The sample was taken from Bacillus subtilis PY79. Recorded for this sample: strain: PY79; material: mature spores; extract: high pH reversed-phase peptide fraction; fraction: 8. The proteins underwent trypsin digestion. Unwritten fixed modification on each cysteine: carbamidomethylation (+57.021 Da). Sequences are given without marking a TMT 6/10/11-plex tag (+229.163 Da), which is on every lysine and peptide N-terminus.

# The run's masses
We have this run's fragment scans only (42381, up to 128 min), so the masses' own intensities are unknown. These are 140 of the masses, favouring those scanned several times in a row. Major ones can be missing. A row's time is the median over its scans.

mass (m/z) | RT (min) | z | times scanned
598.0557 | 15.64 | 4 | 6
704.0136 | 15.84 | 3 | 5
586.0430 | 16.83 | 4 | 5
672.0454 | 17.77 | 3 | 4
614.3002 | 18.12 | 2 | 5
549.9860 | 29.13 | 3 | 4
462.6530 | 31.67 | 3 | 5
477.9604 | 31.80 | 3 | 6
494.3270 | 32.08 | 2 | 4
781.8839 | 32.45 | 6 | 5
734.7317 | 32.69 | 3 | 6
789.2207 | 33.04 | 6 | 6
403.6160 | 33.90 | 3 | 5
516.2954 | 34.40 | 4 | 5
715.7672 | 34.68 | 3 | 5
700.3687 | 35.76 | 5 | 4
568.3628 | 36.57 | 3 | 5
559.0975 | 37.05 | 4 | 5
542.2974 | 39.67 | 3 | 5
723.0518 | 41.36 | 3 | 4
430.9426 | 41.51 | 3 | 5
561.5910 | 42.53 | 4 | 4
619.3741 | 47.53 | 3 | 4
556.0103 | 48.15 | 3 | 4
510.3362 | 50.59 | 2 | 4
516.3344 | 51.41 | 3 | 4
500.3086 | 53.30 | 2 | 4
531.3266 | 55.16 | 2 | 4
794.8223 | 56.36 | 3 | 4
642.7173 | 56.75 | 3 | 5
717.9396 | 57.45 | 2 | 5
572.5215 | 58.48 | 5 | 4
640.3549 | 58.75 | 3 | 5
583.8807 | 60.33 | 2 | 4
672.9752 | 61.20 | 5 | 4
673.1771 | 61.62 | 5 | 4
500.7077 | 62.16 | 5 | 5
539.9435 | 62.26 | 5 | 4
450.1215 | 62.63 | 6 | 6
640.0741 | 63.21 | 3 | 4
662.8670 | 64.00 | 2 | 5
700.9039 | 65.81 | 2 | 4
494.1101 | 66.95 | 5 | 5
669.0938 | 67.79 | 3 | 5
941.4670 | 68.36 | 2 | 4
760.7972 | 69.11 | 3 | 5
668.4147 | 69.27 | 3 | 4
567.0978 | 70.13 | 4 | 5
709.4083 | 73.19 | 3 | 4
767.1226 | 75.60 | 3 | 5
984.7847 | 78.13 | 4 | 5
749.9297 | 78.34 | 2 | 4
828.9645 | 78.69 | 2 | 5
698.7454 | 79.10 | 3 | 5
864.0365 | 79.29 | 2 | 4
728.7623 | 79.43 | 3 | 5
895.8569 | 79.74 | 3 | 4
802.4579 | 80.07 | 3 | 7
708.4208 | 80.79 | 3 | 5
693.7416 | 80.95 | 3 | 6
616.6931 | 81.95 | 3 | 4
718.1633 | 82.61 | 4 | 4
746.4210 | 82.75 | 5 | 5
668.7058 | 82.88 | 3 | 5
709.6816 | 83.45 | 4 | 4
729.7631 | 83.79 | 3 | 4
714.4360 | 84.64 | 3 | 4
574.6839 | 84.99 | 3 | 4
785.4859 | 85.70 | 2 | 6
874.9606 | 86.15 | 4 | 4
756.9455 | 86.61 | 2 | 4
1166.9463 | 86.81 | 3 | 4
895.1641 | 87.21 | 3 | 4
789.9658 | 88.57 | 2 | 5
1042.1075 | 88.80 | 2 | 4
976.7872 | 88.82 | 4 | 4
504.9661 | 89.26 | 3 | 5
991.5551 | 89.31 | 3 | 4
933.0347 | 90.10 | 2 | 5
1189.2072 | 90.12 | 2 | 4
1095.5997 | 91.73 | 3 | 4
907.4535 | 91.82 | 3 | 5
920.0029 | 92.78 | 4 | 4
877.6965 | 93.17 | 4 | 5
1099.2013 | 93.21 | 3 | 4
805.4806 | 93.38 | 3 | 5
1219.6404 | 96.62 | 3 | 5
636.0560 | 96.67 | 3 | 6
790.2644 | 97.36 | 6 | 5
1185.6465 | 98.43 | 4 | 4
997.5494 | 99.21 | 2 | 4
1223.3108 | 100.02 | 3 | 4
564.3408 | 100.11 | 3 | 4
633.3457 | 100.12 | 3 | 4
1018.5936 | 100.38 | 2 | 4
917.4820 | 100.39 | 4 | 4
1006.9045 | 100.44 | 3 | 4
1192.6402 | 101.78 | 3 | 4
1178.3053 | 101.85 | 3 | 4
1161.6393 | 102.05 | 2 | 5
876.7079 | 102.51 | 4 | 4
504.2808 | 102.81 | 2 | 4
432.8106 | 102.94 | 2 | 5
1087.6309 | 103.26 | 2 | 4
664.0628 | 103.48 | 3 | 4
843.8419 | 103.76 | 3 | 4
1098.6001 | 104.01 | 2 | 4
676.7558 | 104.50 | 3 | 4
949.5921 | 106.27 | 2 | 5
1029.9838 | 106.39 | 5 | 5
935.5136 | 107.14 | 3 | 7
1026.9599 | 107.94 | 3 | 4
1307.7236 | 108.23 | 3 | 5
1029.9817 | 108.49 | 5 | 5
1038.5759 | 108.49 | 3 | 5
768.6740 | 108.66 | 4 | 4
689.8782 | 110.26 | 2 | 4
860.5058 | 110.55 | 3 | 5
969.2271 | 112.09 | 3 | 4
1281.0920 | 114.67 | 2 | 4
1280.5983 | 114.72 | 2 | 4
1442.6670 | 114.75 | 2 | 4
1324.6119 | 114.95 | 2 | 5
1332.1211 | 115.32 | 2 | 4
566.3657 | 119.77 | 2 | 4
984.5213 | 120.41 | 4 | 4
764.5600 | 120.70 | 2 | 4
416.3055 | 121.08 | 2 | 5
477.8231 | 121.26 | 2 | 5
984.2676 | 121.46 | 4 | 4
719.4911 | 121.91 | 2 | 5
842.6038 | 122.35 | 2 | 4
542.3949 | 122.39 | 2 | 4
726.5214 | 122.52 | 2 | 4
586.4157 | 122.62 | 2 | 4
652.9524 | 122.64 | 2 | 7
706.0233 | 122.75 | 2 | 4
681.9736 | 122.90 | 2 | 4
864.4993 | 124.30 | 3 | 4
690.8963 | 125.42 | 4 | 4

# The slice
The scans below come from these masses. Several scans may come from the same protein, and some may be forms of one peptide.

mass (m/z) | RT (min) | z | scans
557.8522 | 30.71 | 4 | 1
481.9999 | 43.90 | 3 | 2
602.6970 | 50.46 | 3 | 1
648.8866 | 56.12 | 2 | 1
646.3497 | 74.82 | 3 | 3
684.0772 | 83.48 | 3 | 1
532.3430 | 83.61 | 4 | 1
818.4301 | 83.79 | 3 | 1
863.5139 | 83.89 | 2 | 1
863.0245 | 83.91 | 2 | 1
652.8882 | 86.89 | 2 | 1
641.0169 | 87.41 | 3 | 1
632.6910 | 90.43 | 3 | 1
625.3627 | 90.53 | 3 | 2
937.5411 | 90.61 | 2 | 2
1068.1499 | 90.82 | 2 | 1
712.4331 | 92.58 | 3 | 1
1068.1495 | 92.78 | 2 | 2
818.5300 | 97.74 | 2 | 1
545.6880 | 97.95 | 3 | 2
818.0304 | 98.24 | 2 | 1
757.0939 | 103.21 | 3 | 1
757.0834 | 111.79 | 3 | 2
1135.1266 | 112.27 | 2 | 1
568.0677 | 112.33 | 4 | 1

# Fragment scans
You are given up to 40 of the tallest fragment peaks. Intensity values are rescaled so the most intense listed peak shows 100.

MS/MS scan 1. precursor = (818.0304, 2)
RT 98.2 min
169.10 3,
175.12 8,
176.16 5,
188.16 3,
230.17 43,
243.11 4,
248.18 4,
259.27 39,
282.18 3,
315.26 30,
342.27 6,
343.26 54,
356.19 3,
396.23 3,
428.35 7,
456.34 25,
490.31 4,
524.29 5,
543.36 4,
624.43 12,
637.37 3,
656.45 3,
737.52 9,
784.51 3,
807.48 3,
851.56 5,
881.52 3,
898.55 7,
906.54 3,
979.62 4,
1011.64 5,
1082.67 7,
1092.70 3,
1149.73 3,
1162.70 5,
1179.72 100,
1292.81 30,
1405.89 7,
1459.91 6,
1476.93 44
Labelled peaks: 169.10 int(PA), 175.12 y1, 230.17 cleaved tag, 243.11 int(NQ), 282.18 int(IPA), 315.26 a1, 343.26 b1, 356.19 int(INQ), 396.23 int(PAIN), 428.35 a2, 456.34 b2, 524.29 int(PAINQ), 543.36 y5, 624.43 b4, 637.37 int(PAINQL), 656.45 y6, 737.52 b5, 784.51 y7, 851.56 b6, 881.52 y8-NH3, 898.55 y8, 979.62 b7, 1011.64 y9, 1082.67 y10, 1092.70 b8, 1149.73 b9, 1162.70 y11-NH3, 1179.72 y11, 1292.81 y12
Likeliest peptide: IIPAINQLGLVVR
Posterior probability: 0.99

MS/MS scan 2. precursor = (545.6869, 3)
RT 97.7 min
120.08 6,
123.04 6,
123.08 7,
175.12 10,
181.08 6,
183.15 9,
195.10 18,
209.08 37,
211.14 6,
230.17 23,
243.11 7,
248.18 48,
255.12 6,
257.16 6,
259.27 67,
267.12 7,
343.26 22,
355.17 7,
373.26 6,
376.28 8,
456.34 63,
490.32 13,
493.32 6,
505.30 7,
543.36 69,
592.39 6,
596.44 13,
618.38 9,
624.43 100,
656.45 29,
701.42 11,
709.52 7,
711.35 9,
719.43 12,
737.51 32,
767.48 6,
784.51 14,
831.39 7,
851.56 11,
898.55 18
The same neutral mass as scan 1, at another charge. The peaks in common include scan 1's b4, b5, b6, y1, y5, y6, y7 and y8.
Labelled peaks: 175.12 y1, 183.15 int(IP-CO), 211.14 int(IP), 230.17 cleaved tag, 243.11 int(NQ), 257.16 y2-NH3, 343.26 b1, 373.26 y3, 456.34 b2, 543.36 y5, 596.44 a4, 624.43 b4, 656.45 y6, 709.52 a5, 737.51 b5, 767.48 y7-NH3, 784.51 y7, 851.56 b6, 898.55 y8
Likeliest peptide: IIPAINQLGLVVR
Posterior probability: 0.99

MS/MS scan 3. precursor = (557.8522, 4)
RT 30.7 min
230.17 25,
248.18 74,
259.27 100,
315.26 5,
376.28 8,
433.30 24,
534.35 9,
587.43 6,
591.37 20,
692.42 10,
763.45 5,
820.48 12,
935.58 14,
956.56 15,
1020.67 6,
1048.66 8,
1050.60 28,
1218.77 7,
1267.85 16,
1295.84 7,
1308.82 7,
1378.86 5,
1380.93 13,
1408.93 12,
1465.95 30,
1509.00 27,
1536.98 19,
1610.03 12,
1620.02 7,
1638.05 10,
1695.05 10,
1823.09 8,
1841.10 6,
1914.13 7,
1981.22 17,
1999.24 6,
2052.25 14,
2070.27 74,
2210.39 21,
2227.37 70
Labelled peaks: none made
Likeliest peptide: unknown

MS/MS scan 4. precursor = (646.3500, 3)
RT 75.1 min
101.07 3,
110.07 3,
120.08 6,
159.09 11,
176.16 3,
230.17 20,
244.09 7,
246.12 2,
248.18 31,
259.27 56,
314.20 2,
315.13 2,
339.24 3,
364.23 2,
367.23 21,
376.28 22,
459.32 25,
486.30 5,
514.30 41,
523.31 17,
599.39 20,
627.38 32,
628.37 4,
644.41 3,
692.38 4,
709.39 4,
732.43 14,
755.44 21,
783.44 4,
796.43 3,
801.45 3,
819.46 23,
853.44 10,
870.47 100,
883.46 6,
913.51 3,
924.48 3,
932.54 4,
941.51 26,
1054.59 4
Labelled peaks: 101.07 immonium Q, 110.07 immonium H, 120.08 immonium F, 159.09 immonium W, 230.17 cleaved tag, 244.09 int(QD), 314.20 b3(2+), 315.13 int(QDA), 339.24 a1, 367.23 b1, 376.28 y1, 459.32 y2-CH4SO, 486.30 a2, 514.30 b2, 523.31 y2, 599.39 a3, 627.38 b3, 709.39 y3, 732.43 y4-CH4SO, 755.44 b4, 796.43 y4, 819.46 y5-CH4SO, 853.44 b5-NH3, 870.47 b5, 883.46 y5, 913.51 a6, 924.48 b6-NH3, 932.54 y6-CH4SO, 941.51 b6, 1054.59 b7
Likeliest peptide: HFIQDALSSWM[Oxidation]K
Posterior probability: 0.99

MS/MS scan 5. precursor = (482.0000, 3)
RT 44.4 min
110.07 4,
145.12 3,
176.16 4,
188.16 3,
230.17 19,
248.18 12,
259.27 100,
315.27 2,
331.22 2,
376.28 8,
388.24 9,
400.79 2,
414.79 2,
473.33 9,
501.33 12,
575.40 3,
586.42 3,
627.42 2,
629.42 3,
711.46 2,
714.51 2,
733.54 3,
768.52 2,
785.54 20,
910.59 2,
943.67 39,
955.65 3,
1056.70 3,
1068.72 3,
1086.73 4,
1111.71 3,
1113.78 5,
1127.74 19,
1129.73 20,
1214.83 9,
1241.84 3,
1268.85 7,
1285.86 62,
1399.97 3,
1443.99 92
Labelled peaks: 230.17 cleaved tag, 331.22 b1, 376.28 y1, 388.24 b2, 473.33 a3, 501.33 b3, 711.46 b5, 733.54 y2, 943.67 y4, 1068.72 b6, 1113.78 y6, 1443.99 parent
Likeliest peptide: TGIPLKK
Posterior probability: 0.99

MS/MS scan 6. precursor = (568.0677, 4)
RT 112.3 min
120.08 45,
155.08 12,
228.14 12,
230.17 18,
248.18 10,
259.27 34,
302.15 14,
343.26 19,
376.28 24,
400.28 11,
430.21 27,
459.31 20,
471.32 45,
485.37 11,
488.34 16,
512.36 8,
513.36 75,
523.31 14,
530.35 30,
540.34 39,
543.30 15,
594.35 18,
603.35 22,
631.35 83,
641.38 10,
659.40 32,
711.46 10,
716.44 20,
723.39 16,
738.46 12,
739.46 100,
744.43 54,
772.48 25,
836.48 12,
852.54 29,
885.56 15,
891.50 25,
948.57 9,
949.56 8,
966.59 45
Labelled peaks: 120.08 immonium F, 230.17 cleaved tag, 302.15 int(FPG), 343.26 b1, 376.28 y1, 430.21 int(PGFQ), 459.31 y2-CH4SO, 471.32 b2, 523.31 y2, 530.35 y3-CH4SO, 543.30 int(PGFQL), 594.35 y3, 603.35 a3, 631.35 b3, 659.40 y4-CH4SO, 716.44 a4, 723.39 y4, 744.43 b4, 772.48 y5-CH4SO, 836.48 y5, 885.56 y6-CH4SO, 891.50 b5, 949.56 y6
Likeliest peptide: IQCLFPGFQLLEAM[Oxidation]K
Posterior probability: 0.99

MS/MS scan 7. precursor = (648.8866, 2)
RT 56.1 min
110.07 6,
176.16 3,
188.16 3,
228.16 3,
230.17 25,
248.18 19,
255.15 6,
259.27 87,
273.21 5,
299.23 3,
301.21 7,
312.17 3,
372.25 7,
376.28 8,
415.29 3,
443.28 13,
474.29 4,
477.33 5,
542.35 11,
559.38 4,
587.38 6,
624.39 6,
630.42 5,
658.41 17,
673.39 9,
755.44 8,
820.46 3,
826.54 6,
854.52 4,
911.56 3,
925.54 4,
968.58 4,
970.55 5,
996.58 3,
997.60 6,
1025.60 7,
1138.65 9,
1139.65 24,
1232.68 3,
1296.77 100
Labelled peaks: 230.17 cleaved tag, 273.21 a1, 301.21 b1, 372.25 b2, 376.28 y1, 415.29 a3, 443.28 b3, 477.33 y2, 542.35 b4, 624.39 y3, 673.39 b5, 755.44 y4, 820.46 b6, 925.54 y6, 996.58 y7
Likeliest peptide: AAAVMFTK
Posterior probability: 0.90

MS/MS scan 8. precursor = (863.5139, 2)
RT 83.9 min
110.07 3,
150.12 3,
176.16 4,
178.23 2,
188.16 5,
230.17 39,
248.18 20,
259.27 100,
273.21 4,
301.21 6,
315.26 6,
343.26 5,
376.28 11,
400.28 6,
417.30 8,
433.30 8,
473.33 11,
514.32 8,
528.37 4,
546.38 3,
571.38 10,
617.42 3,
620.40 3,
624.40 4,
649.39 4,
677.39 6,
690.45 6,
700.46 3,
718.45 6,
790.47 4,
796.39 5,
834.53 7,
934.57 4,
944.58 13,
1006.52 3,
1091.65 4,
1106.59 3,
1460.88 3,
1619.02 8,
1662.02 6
Labelled peaks: 230.17 cleaved tag, 273.21 a1, 301.21 b1, 376.28 y1, 400.28 b2, 514.32 b3, 624.40 y3, 649.39 a4, 677.39 b4, 790.47 b5, 834.53 y5
Likeliest peptide: AVNYLTPIFTK isolated at M+1
Posterior probability: 0.90

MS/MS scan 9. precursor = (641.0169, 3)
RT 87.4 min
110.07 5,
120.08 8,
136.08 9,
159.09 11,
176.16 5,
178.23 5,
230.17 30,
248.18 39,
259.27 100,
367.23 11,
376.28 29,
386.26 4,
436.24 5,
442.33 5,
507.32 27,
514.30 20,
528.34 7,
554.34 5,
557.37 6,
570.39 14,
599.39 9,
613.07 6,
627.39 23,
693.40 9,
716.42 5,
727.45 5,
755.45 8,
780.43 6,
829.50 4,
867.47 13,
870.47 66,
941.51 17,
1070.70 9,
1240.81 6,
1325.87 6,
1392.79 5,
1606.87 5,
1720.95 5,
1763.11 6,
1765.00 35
Relative to scan 4, this peptide measures about 16.00 Da lighter. Recurring here: scan 4's b1, b2, b3, b4, b5, b6 and y1. Moved by the same mass: that scan's y2 to 507.32, y3 to 693.40, y4 to 780.43, y5 to 867.47.
Labelled peaks: 110.07 immonium H, 120.08 immonium F, 159.09 immonium W, 230.17 cleaved tag, 367.23 b1, 376.28 y1, 507.32 y2, 514.30 b2, 599.39 a3, 627.39 b3, 693.40 y3, 727.45 a4, 755.45 b4, 780.43 y4, 867.47 y5, 870.47 b5, 941.51 b6
Likeliest peptide: HFIQDALSSWMK
Posterior probability: 0.99

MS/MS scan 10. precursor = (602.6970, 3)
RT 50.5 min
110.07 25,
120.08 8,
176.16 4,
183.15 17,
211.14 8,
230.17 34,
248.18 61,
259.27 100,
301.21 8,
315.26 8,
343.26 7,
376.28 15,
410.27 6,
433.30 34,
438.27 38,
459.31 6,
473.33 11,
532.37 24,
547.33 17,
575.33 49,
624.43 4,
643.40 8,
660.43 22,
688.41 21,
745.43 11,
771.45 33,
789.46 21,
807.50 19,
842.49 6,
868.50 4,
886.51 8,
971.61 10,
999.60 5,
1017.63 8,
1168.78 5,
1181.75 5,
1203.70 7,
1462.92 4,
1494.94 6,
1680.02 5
Labelled peaks: 110.07 immonium H, 120.08 immonium F, 183.15 int(PI-CO), 211.14 int(PI), 230.17 cleaved tag, 301.21 b1, 376.28 y1, 410.27 a2, 433.30 y2, 438.27 b2, 532.37 y3, 547.33 a3, 575.33 b3, 643.40 y4-NH3, 660.43 y4, 688.41 b4, 771.45 b5-H2O, 789.46 b5, 807.50 y5, 868.50 b6-H2O, 886.51 b6, 971.61 a7, 999.60 b7, 1017.63 y7
Likeliest peptide: AHHLTPIFQVGK
Posterior probability: 0.99

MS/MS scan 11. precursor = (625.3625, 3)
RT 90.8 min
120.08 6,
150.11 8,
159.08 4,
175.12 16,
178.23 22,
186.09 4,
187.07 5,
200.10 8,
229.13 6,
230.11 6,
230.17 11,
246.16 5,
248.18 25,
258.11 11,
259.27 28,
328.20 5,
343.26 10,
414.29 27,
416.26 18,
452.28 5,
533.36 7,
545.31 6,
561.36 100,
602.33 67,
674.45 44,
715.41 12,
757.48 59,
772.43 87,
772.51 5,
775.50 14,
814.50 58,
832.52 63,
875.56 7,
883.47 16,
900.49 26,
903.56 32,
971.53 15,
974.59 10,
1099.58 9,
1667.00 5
Labelled peaks: 120.08 immonium F, 159.08 int(TG), 175.12 y1, 186.09 int(QG), 187.07 int(GE), 200.10 int(AQ), 229.13 y2-NH3, 230.11 int(TGA), 230.17 cleaved tag, 246.16 y2, 258.11 int(GEA), 328.20 y3-NH3, 343.26 b1, 414.29 b2, 416.26 y4, 533.36 a3, 545.31 y5, 561.36 b3, 602.33 y6, 674.45 b4, 715.41 y7, 757.48 b5-H2O, 772.43 y8, 775.50 b5, 814.50 b6-H2O, 832.52 b6, 875.56 a7, 883.47 y9-NH3, 900.49 y9, 903.56 b7, 971.53 y10, 974.59 b8, 1099.58 y12
Likeliest peptide: IAFITGAAQGIGEAVAR
Posterior probability: 0.99

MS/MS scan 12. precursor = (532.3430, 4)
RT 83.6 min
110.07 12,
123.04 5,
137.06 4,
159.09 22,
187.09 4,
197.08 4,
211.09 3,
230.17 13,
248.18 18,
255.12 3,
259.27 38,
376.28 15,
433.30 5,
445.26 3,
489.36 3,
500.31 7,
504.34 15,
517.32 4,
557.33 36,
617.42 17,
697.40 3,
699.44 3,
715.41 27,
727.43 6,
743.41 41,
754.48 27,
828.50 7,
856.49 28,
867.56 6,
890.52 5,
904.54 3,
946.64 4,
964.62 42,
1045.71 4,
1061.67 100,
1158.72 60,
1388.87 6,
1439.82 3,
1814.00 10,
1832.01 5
Labelled peaks: none made
Likeliest peptide: none found

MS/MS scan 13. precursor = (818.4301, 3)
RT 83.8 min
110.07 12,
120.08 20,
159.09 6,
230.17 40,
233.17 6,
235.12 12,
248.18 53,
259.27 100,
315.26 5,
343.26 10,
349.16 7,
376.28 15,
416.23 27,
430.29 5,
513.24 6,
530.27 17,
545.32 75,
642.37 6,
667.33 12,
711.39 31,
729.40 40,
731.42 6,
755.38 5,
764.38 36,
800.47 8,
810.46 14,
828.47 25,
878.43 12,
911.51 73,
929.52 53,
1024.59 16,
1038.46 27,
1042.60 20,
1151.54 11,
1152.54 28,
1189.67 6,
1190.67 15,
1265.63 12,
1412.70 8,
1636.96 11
Labelled peaks: 110.07 immonium H, 120.08 immonium F, 230.17 cleaved tag, 235.12 int(PH), 315.26 a1, 343.26 b1, 349.16 int(NPH), 416.23 y4, 430.29 b2, 513.24 y5-NH3, 530.27 y5, 545.32 b3, 642.37 b4, 667.33 y6, 711.39 b5-H2O, 729.40 b5, 764.38 y7, 800.47 a6, 810.46 b6-H2O, 828.47 b6, 878.43 y8, 911.51 b7-H2O, 929.52 b7, 1024.59 b8-H2O, 1038.46 y9, 1042.60 b8, 1151.54 y10, 1189.67 b9
Likeliest peptide: LSDPSVTLFILCNPHNPSGR
Posterior probability: 0.99

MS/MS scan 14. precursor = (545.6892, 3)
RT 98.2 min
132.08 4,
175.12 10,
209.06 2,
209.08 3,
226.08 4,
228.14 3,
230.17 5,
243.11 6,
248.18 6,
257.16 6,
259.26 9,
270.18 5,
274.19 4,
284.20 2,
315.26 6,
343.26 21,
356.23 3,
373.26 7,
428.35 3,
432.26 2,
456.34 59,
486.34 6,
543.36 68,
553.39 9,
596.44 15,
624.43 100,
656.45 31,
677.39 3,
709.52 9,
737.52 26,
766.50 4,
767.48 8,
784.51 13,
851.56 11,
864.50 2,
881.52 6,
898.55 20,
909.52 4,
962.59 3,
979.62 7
The same neutral mass as scan 1, in a different charge state and at about the same time. Shared peaks include that scan's b5, b6, b7, y1, y5, y6, y7 and y8.
Labelled peaks: 175.12 y1, 228.14 int(IN), 230.17 cleaved tag, 243.11 int(NQ), 257.16 y2-NH3, 270.18 int(GLV), 274.19 y2, 284.20 int(LGL), 315.26 a1, 343.26 b1, 356.23 y3-NH3, 373.26 y3, 428.35 a2, 456.34 b2, 486.34 y4, 543.36 y5, 553.39 b3, 596.44 a4, 624.43 b4, 656.45 y6, 709.52 a5, 737.52 b5, 767.48 y7-NH3, 784.51 y7, 851.56 b6, 881.52 y8-NH3, 898.55 y8, 962.59 b7-NH3, 979.62 b7
Likeliest peptide: IIPAINQLGLVVR
Posterior probability: 0.99

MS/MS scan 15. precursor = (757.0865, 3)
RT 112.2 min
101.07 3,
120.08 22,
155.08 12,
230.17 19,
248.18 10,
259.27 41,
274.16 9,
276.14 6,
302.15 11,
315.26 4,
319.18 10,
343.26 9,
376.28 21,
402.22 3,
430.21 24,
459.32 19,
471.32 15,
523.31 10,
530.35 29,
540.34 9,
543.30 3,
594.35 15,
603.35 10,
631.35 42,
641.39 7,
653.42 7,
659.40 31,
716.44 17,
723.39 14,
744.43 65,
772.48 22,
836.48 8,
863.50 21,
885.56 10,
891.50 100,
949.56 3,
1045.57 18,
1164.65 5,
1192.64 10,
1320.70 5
The same neutral mass as scan 6, in a different charge state and at about the same time. Recurring here: that scan's b4, b5, y1, y2, y3, y4, y5 and y6.
Labelled peaks: 101.07 immonium Q, 120.08 immonium F, 155.08 int(PG), 230.17 cleaved tag, 276.14 int(FQ), 302.15 int(FPG), 315.26 a1, 343.26 b1, 376.28 y1, 430.21 int(PGFQ), 459.32 y2-CH4SO, 471.32 b2, 523.31 y2, 530.35 y3-CH4SO, 543.30 int(PGFQL), 594.35 y3, 603.35 a3, 631.35 b3, 659.40 y4-CH4SO, 716.44 a4, 723.39 y4, 744.43 b4, 772.48 y5-CH4SO, 836.48 y5, 863.50 a5, 885.56 y6-CH4SO, 891.50 b5, 949.56 y6, 1045.57 b7, 1164.65 a8, 1192.64 b8, 1320.70 b9
Likeliest peptide: IQCLFPGFQLLEAM[Oxidation]K
Posterior probability: 0.99

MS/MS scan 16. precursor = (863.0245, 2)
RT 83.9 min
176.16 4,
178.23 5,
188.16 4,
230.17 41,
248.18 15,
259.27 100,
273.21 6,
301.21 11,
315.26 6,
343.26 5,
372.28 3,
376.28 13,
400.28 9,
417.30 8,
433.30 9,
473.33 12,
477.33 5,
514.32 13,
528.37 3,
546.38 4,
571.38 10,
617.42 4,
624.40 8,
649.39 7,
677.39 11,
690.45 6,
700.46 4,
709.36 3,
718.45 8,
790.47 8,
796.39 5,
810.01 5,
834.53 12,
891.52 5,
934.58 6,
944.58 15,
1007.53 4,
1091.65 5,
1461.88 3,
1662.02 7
Labelled peaks: 230.17 cleaved tag, 273.21 a1, 301.21 b1, 372.28 a2, 376.28 y1, 400.28 b2, 477.33 y2, 514.32 b3, 624.40 y3, 649.39 a4, 677.39 b4, 790.47 b5, 834.53 y5, 891.52 b6
Likeliest peptide: AVNYLTPIFTK
Posterior probability: 0.99

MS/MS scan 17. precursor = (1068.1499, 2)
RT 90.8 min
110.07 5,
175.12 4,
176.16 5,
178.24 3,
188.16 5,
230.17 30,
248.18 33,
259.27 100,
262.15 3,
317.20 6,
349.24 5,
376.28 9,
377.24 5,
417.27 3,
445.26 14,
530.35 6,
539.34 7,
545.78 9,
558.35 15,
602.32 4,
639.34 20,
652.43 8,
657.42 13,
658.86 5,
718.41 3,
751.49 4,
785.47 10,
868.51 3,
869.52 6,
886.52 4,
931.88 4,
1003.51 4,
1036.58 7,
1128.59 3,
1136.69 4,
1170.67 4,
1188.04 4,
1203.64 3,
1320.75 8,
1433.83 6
Labelled peaks: 230.17 cleaved tag, 317.20 b1, 376.28 y1, 417.27 a2, 445.26 b2, 530.35 a3, 539.34 y2, 558.35 b3, 652.43 y3, 657.42 b4, 751.49 y4, 785.47 b5, 868.51 b6-H2O, 886.52 b6, 1136.69 y8, 1170.67 b9
Likeliest peptide: SQLVQTIGNTIVLYK
Posterior probability: 0.99

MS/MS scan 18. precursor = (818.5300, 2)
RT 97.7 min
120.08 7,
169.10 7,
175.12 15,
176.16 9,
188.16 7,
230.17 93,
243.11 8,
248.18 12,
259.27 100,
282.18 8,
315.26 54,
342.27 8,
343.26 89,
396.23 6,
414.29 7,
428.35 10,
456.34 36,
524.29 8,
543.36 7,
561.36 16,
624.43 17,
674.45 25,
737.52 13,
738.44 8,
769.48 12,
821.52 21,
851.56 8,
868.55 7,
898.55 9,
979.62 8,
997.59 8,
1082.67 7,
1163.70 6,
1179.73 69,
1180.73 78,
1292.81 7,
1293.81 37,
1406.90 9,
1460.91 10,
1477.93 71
Labelled peaks: 175.12 y1, 230.17 cleaved tag, 282.18 int(IPA), 315.26 a1, 343.26 b1, 396.23 int(PAIN), 428.35 a2, 456.34 b2, 524.29 int(PAINQ), 543.36 y5, 624.43 b4, 737.52 b5, 851.56 b6, 898.55 y8, 979.62 b7, 1082.67 y10, 1179.73 y11, 1180.73 y11+i, 1292.81 y12, 1293.81 y12+i
Likeliest peptide: IIPAINQLGLVVR isolated at M+1
Posterior probability: 0.99

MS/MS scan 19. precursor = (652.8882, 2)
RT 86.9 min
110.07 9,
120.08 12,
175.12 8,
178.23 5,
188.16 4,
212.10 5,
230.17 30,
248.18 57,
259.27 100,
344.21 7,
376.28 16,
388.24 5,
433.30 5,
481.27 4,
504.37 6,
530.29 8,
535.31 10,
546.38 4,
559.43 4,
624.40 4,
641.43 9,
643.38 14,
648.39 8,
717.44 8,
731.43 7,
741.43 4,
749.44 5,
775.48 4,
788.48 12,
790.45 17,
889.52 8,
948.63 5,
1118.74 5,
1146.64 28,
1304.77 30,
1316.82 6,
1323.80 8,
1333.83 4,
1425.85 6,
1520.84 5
Labelled peaks: 120.08 immonium F, 175.12 y1, 230.17 cleaved tag, 344.21 b1, 530.29 b2, 643.38 b3, 775.48 y6, 790.45 b4, 889.52 b5, 1304.77 parent
Likeliest peptide: NWLFVLQR
Posterior probability: 0.99

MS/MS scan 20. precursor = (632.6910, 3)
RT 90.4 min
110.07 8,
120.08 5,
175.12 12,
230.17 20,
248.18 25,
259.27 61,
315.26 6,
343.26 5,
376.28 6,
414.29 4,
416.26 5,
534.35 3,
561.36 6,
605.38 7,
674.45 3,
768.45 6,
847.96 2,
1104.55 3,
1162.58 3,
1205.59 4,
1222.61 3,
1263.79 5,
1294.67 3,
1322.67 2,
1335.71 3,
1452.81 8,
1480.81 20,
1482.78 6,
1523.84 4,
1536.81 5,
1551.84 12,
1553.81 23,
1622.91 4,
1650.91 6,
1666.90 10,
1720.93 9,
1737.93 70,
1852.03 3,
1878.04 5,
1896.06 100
Relative to scan 11, the neutral mass is about 21.99 Da heavier. Shared peaks include scan 11's b1, b2, b3, b4, y1 and y4.
Labelled peaks: 120.08 immonium F, 175.12 y1, 230.17 cleaved tag, 315.26 a1, 343.26 b1, 414.29 b2, 416.26 y4, 561.36 b3, 674.45 b4, 1104.55 y12-NH3, 1205.59 y13-NH3, 1222.61 y13, 1335.71 y14, 1452.81 a13, 1480.81 b13, 1482.78 y15, 1523.84 a14, 1551.84 b14, 1553.81 y16, 1622.91 a15, 1650.91 b15, 1896.06 parent
Likeliest peptide: IAFITGAAQGIGEAVAR with a sodium ion in place of a proton (+21.982 Da); the site is not settled
Posterior probability: 0.90

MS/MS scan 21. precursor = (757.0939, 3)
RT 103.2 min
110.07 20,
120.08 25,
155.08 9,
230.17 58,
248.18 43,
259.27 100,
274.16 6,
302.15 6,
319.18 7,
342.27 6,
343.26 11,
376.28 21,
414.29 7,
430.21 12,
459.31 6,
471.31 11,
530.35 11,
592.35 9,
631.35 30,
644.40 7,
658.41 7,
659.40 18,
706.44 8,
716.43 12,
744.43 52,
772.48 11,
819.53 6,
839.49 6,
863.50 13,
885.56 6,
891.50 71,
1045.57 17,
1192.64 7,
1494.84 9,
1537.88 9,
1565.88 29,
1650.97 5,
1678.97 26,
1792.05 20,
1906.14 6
Same neutral mass as scan 6, at another charge, but 9 min earlier. Recurring here: scan 6's b1, b2, b3, b4, b5 and y1.
Labelled peaks: 120.08 immonium F, 230.17 cleaved tag, 302.15 int(FPG), 343.26 b1, 376.28 y1, 430.21 int(PGFQ), 459.31 y2-CH4SO, 471.31 b2, 530.35 y3-CH4SO, 631.35 b3, 659.40 y4-CH4SO, 716.43 a4, 744.43 b4, 772.48 y5-CH4SO, 863.50 a5, 885.56 y6-CH4SO, 891.50 b5, 1045.57 b7, 1192.64 b8
Likeliest peptide: IQCLFPGFQLLEAM[Oxidation]K
Posterior probability: 0.90

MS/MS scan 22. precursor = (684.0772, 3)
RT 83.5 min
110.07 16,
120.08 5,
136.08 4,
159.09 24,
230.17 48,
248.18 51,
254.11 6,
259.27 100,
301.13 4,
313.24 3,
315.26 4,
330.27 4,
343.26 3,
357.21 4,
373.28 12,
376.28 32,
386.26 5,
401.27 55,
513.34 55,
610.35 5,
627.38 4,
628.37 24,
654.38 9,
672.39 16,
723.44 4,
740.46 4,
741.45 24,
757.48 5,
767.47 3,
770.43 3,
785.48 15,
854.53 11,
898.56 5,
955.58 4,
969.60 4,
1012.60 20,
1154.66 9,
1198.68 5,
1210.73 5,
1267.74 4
Labelled peaks: none made
Likeliest peptide: not identified

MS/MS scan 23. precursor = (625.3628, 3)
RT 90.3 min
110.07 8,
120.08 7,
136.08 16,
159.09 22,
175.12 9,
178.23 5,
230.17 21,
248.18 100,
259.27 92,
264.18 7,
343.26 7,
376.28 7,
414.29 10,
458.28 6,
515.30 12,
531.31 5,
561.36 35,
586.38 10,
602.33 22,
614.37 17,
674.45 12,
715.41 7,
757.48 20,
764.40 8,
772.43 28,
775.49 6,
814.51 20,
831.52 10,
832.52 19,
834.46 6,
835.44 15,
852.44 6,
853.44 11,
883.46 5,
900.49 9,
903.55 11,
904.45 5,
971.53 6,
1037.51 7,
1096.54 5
Same precursor as scan 11. The peaks in common include that scan's b6, b7, y1, y6, y7, y8, y9 and y10.
Labelled peaks: 120.08 immonium F, 175.12 y1, 230.17 cleaved tag, 343.26 b1, 414.29 b2, 561.36 b3, 602.33 y6, 674.45 b4, 715.41 y7, 757.48 b5-H2O, 772.43 y8, 775.49 b5, 814.51 b6-H2O, 832.52 b6, 883.46 y9-NH3, 900.49 y9, 903.55 b7, 971.53 y10
Likeliest peptide: IAFITGAAQGIGEAVAR
Posterior probability: 0.99
Likely co-fragmented peptide: IDGVYGWGTYWAVR (3+, m/z 624.66): 458.28 b2, 515.30 b3, 531.31 y4, 614.37 b4, 834.46 b6, 852.44 y7

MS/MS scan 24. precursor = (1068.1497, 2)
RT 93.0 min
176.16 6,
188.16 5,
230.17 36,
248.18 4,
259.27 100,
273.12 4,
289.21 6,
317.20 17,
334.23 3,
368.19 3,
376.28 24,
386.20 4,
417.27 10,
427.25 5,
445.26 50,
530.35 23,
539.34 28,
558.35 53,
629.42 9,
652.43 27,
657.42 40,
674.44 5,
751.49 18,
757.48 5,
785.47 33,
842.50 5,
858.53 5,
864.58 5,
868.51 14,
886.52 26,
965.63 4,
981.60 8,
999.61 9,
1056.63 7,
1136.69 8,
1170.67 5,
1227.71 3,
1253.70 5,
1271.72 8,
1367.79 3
Same precursor as scan 17, but 2 min later. Shared peaks include scan 17's b5, b6, b9, y1, y2, y3, y4 and y8.
Labelled peaks: 230.17 cleaved tag, 273.12 int(GNT), 289.21 a1, 317.20 b1, 376.28 y1, 386.20 int(TIGN), 417.27 a2, 427.25 b2-H2O, 445.26 b2, 530.35 a3, 539.34 y2, 558.35 b3, 629.42 a4, 652.43 y3, 657.42 b4, 751.49 y4, 757.48 a5, 785.47 b5, 858.53 a6, 864.58 y5, 868.51 b6-H2O, 886.52 b6, 965.63 y6, 981.60 b7-H2O, 999.61 b7, 1056.63 b8, 1136.69 y8, 1170.67 b9, 1253.70 b10-H2O, 1271.72 b10, 1367.79 b11-NH3
Likeliest peptide: SQLVQTIGNTIVLYK
Posterior probability: 0.99

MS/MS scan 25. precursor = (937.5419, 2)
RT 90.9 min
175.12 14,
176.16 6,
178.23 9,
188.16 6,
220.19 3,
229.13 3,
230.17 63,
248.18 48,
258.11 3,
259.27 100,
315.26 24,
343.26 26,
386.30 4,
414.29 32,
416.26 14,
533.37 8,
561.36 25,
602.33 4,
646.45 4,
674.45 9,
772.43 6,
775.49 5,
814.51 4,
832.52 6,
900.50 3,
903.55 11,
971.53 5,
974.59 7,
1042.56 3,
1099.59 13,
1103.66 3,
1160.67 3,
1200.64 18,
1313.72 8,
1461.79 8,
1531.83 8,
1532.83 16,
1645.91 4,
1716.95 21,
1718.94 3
The same neutral mass as scan 23, at another charge. Recurring here: scan 23's b5, b6, b7, y1, y6, y8, y9 and y10.
Labelled peaks: 175.12 y1, 229.13 y2-NH3, 230.17 cleaved tag, 258.11 int(GEA), 315.26 a1, 343.26 b1, 386.30 a2, 414.29 b2, 416.26 y4, 533.37 a3, 561.36 b3, 602.33 y6, 646.45 a4, 674.45 b4, 772.43 y8, 775.49 b5, 814.51 b6-H2O, 832.52 b6, 900.50 y9, 903.55 b7, 971.53 y10, 974.59 b8, 1042.56 y11, 1099.59 y12, 1200.64 y13, 1313.72 y14, 1531.83 y16
Likeliest peptide: IAFITGAAQGIGEAVAR
Posterior probability: 0.99

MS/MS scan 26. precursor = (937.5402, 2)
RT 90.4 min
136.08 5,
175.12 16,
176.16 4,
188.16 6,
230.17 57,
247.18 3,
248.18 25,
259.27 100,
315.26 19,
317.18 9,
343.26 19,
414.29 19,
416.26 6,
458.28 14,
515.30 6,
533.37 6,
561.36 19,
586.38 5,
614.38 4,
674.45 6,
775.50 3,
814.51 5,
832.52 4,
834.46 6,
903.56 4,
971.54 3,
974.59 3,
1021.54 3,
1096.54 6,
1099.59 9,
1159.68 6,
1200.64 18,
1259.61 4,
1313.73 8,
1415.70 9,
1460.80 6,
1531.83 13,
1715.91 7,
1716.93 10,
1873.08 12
Same neutral mass as scan 11, at another charge and at about the same time. Recurring here: that scan's b5, b6, b7, b8, y1, y4, y10 and y12.
Labelled peaks: 175.12 y1, 230.17 cleaved tag, 315.26 a1, 343.26 b1, 414.29 b2, 416.26 y4, 533.37 a3, 561.36 b3, 674.45 b4, 775.50 b5, 814.51 b6-H2O, 832.52 b6, 903.56 b7, 971.54 y10, 974.59 b8, 1099.59 y12, 1159.68 b10, 1200.64 y13, 1313.73 y14, 1460.80 y15, 1531.83 y16
Likeliest peptide: IAFITGAAQGIGEAVAR
Posterior probability: 0.99

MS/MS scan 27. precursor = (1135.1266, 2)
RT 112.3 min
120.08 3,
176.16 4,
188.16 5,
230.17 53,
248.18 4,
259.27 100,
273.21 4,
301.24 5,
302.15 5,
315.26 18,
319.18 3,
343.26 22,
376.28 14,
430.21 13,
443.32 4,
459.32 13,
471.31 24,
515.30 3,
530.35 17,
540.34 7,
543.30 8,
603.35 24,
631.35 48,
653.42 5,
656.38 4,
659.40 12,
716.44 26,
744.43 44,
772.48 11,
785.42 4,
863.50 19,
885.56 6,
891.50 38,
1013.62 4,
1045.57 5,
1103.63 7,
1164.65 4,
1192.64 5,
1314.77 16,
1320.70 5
The same neutral mass as scan 15, in a different charge state and at about the same time. Recurring here: that scan's b2, b3, b4, b5, b7, b8, b9 and y1.
Labelled peaks: 120.08 immonium F, 230.17 cleaved tag, 302.15 int(FPG), 315.26 a1, 343.26 b1, 376.28 y1, 430.21 int(PGFQ), 443.32 a2, 459.32 y2-CH4SO, 471.31 b2, 530.35 y3-CH4SO, 543.30 int(PGFQL), 603.35 a3, 631.35 b3, 656.38 int(PGFQLL), 659.40 y4-CH4SO, 716.44 a4, 744.43 b4, 772.48 y5-CH4SO, 863.50 a5, 885.56 y6-CH4SO, 891.50 b5, 1013.62 y7-CH4SO, 1045.57 b7, 1164.65 a8, 1192.64 b8, 1314.77 y10-CH4SO, 1320.70 b9
Likeliest peptide: IQCLFPGFQLLEAM[Oxidation]K
Posterior probability: 0.99

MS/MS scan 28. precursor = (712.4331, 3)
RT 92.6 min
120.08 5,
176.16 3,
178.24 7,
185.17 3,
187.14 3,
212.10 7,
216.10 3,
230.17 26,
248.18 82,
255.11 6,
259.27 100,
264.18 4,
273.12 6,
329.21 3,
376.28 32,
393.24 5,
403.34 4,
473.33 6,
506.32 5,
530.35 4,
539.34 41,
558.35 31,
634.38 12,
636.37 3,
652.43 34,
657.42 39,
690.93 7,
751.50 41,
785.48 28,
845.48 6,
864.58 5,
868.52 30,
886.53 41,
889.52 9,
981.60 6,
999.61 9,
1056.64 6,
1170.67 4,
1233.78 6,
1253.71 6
Same neutral mass as scan 24, in a different charge state and at about the same time. Shared peaks include scan 24's b7, b8, b9, y1, y2, y3, y4 and y5.
Labelled peaks: 216.10 int(NT), 230.17 cleaved tag, 255.11 int(GNT-H2O), 273.12 int(GNT), 376.28 y1, 530.35 a3, 539.34 y2, 558.35 b3, 652.43 y3, 657.42 b4, 751.50 y4, 785.48 b5, 864.58 y5, 868.52 b6-H2O, 886.53 b6, 981.60 b7-H2O, 999.61 b7, 1056.64 b8, 1170.67 b9, 1253.71 b10-H2O
Likeliest peptide: SQLVQTIGNTIVLYK
Posterior probability: 0.99

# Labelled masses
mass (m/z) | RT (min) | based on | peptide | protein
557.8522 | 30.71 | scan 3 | unlabelled | -
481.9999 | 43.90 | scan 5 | TGIPLKK | dhbA
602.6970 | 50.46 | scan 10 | AHHLTPIFQVGK | yqeI
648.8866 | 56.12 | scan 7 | AAAVMFTK | dhbA
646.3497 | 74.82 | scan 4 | HFIQDALSSWM[Oxidation]K | mcsB
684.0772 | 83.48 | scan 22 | unlabelled | -
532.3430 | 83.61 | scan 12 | unlabelled | -
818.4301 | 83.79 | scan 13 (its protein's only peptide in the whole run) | LSDPSVTLFILCNPHNPSGR | patB (rests on one peptide)
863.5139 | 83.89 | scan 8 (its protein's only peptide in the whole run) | AVNYLTPIFTK isolated at M+1 | yoeB (rests on one peptide)
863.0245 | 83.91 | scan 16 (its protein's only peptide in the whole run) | AVNYLTPIFTK | yoeB (rests on one peptide)
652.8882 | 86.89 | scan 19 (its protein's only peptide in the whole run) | NWLFVLQR | sdhC (rests on one peptide)
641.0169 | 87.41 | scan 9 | HFIQDALSSWMK | mcsB
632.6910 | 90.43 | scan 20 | IAFITGAAQGIGEAVAR, carrying a sodium ion in place of a proton (+21.982 Da) at an undetermined site | dhbA
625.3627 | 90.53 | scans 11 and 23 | IAFITGAAQGIGEAVAR | dhbA
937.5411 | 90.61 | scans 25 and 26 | IAFITGAAQGIGEAVAR | dhbA
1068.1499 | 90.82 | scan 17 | SQLVQTIGNTIVLYK | yqeI
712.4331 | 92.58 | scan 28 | SQLVQTIGNTIVLYK | yqeI
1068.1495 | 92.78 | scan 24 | SQLVQTIGNTIVLYK | yqeI
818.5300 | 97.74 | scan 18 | IIPAINQLGLVVR isolated at M+1 | mcsB
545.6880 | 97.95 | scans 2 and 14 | IIPAINQLGLVVR | mcsB
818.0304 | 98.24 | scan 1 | IIPAINQLGLVVR | mcsB
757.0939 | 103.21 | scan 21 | IQCLFPGFQLLEAM[Oxidation]K | mcsB
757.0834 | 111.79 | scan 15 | IQCLFPGFQLLEAM[Oxidation]K | mcsB
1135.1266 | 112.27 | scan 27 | IQCLFPGFQLLEAM[Oxidation]K | mcsB
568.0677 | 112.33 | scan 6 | IQCLFPGFQLLEAM[Oxidation]K | mcsB

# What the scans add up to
- Scans 1, 2, 4, 6, 9, 14, 15, 18, 21 and 27: 3 peptides of Protein-arginine kinase (mcsB, P37570). These scans cover residues 5-16, 126-140 and 195-207 of its 363 residues.
- Scans 5, 7, 11, 20, 23, 25 and 26: 3 peptides of 2,3-dihydro-2,3-dihydroxybenzoate dehydrogenase (dhbA, P39071). These scans cover residues 10-26, 162-169 and 218-224 of its 261 residues.
- Scans 10, 17, 24 and 28: 2 peptides of Probable RNA-binding protein YqeI (yqeI, P54454). These scans cover residues 14-25 and 71-85 of its 96 residues.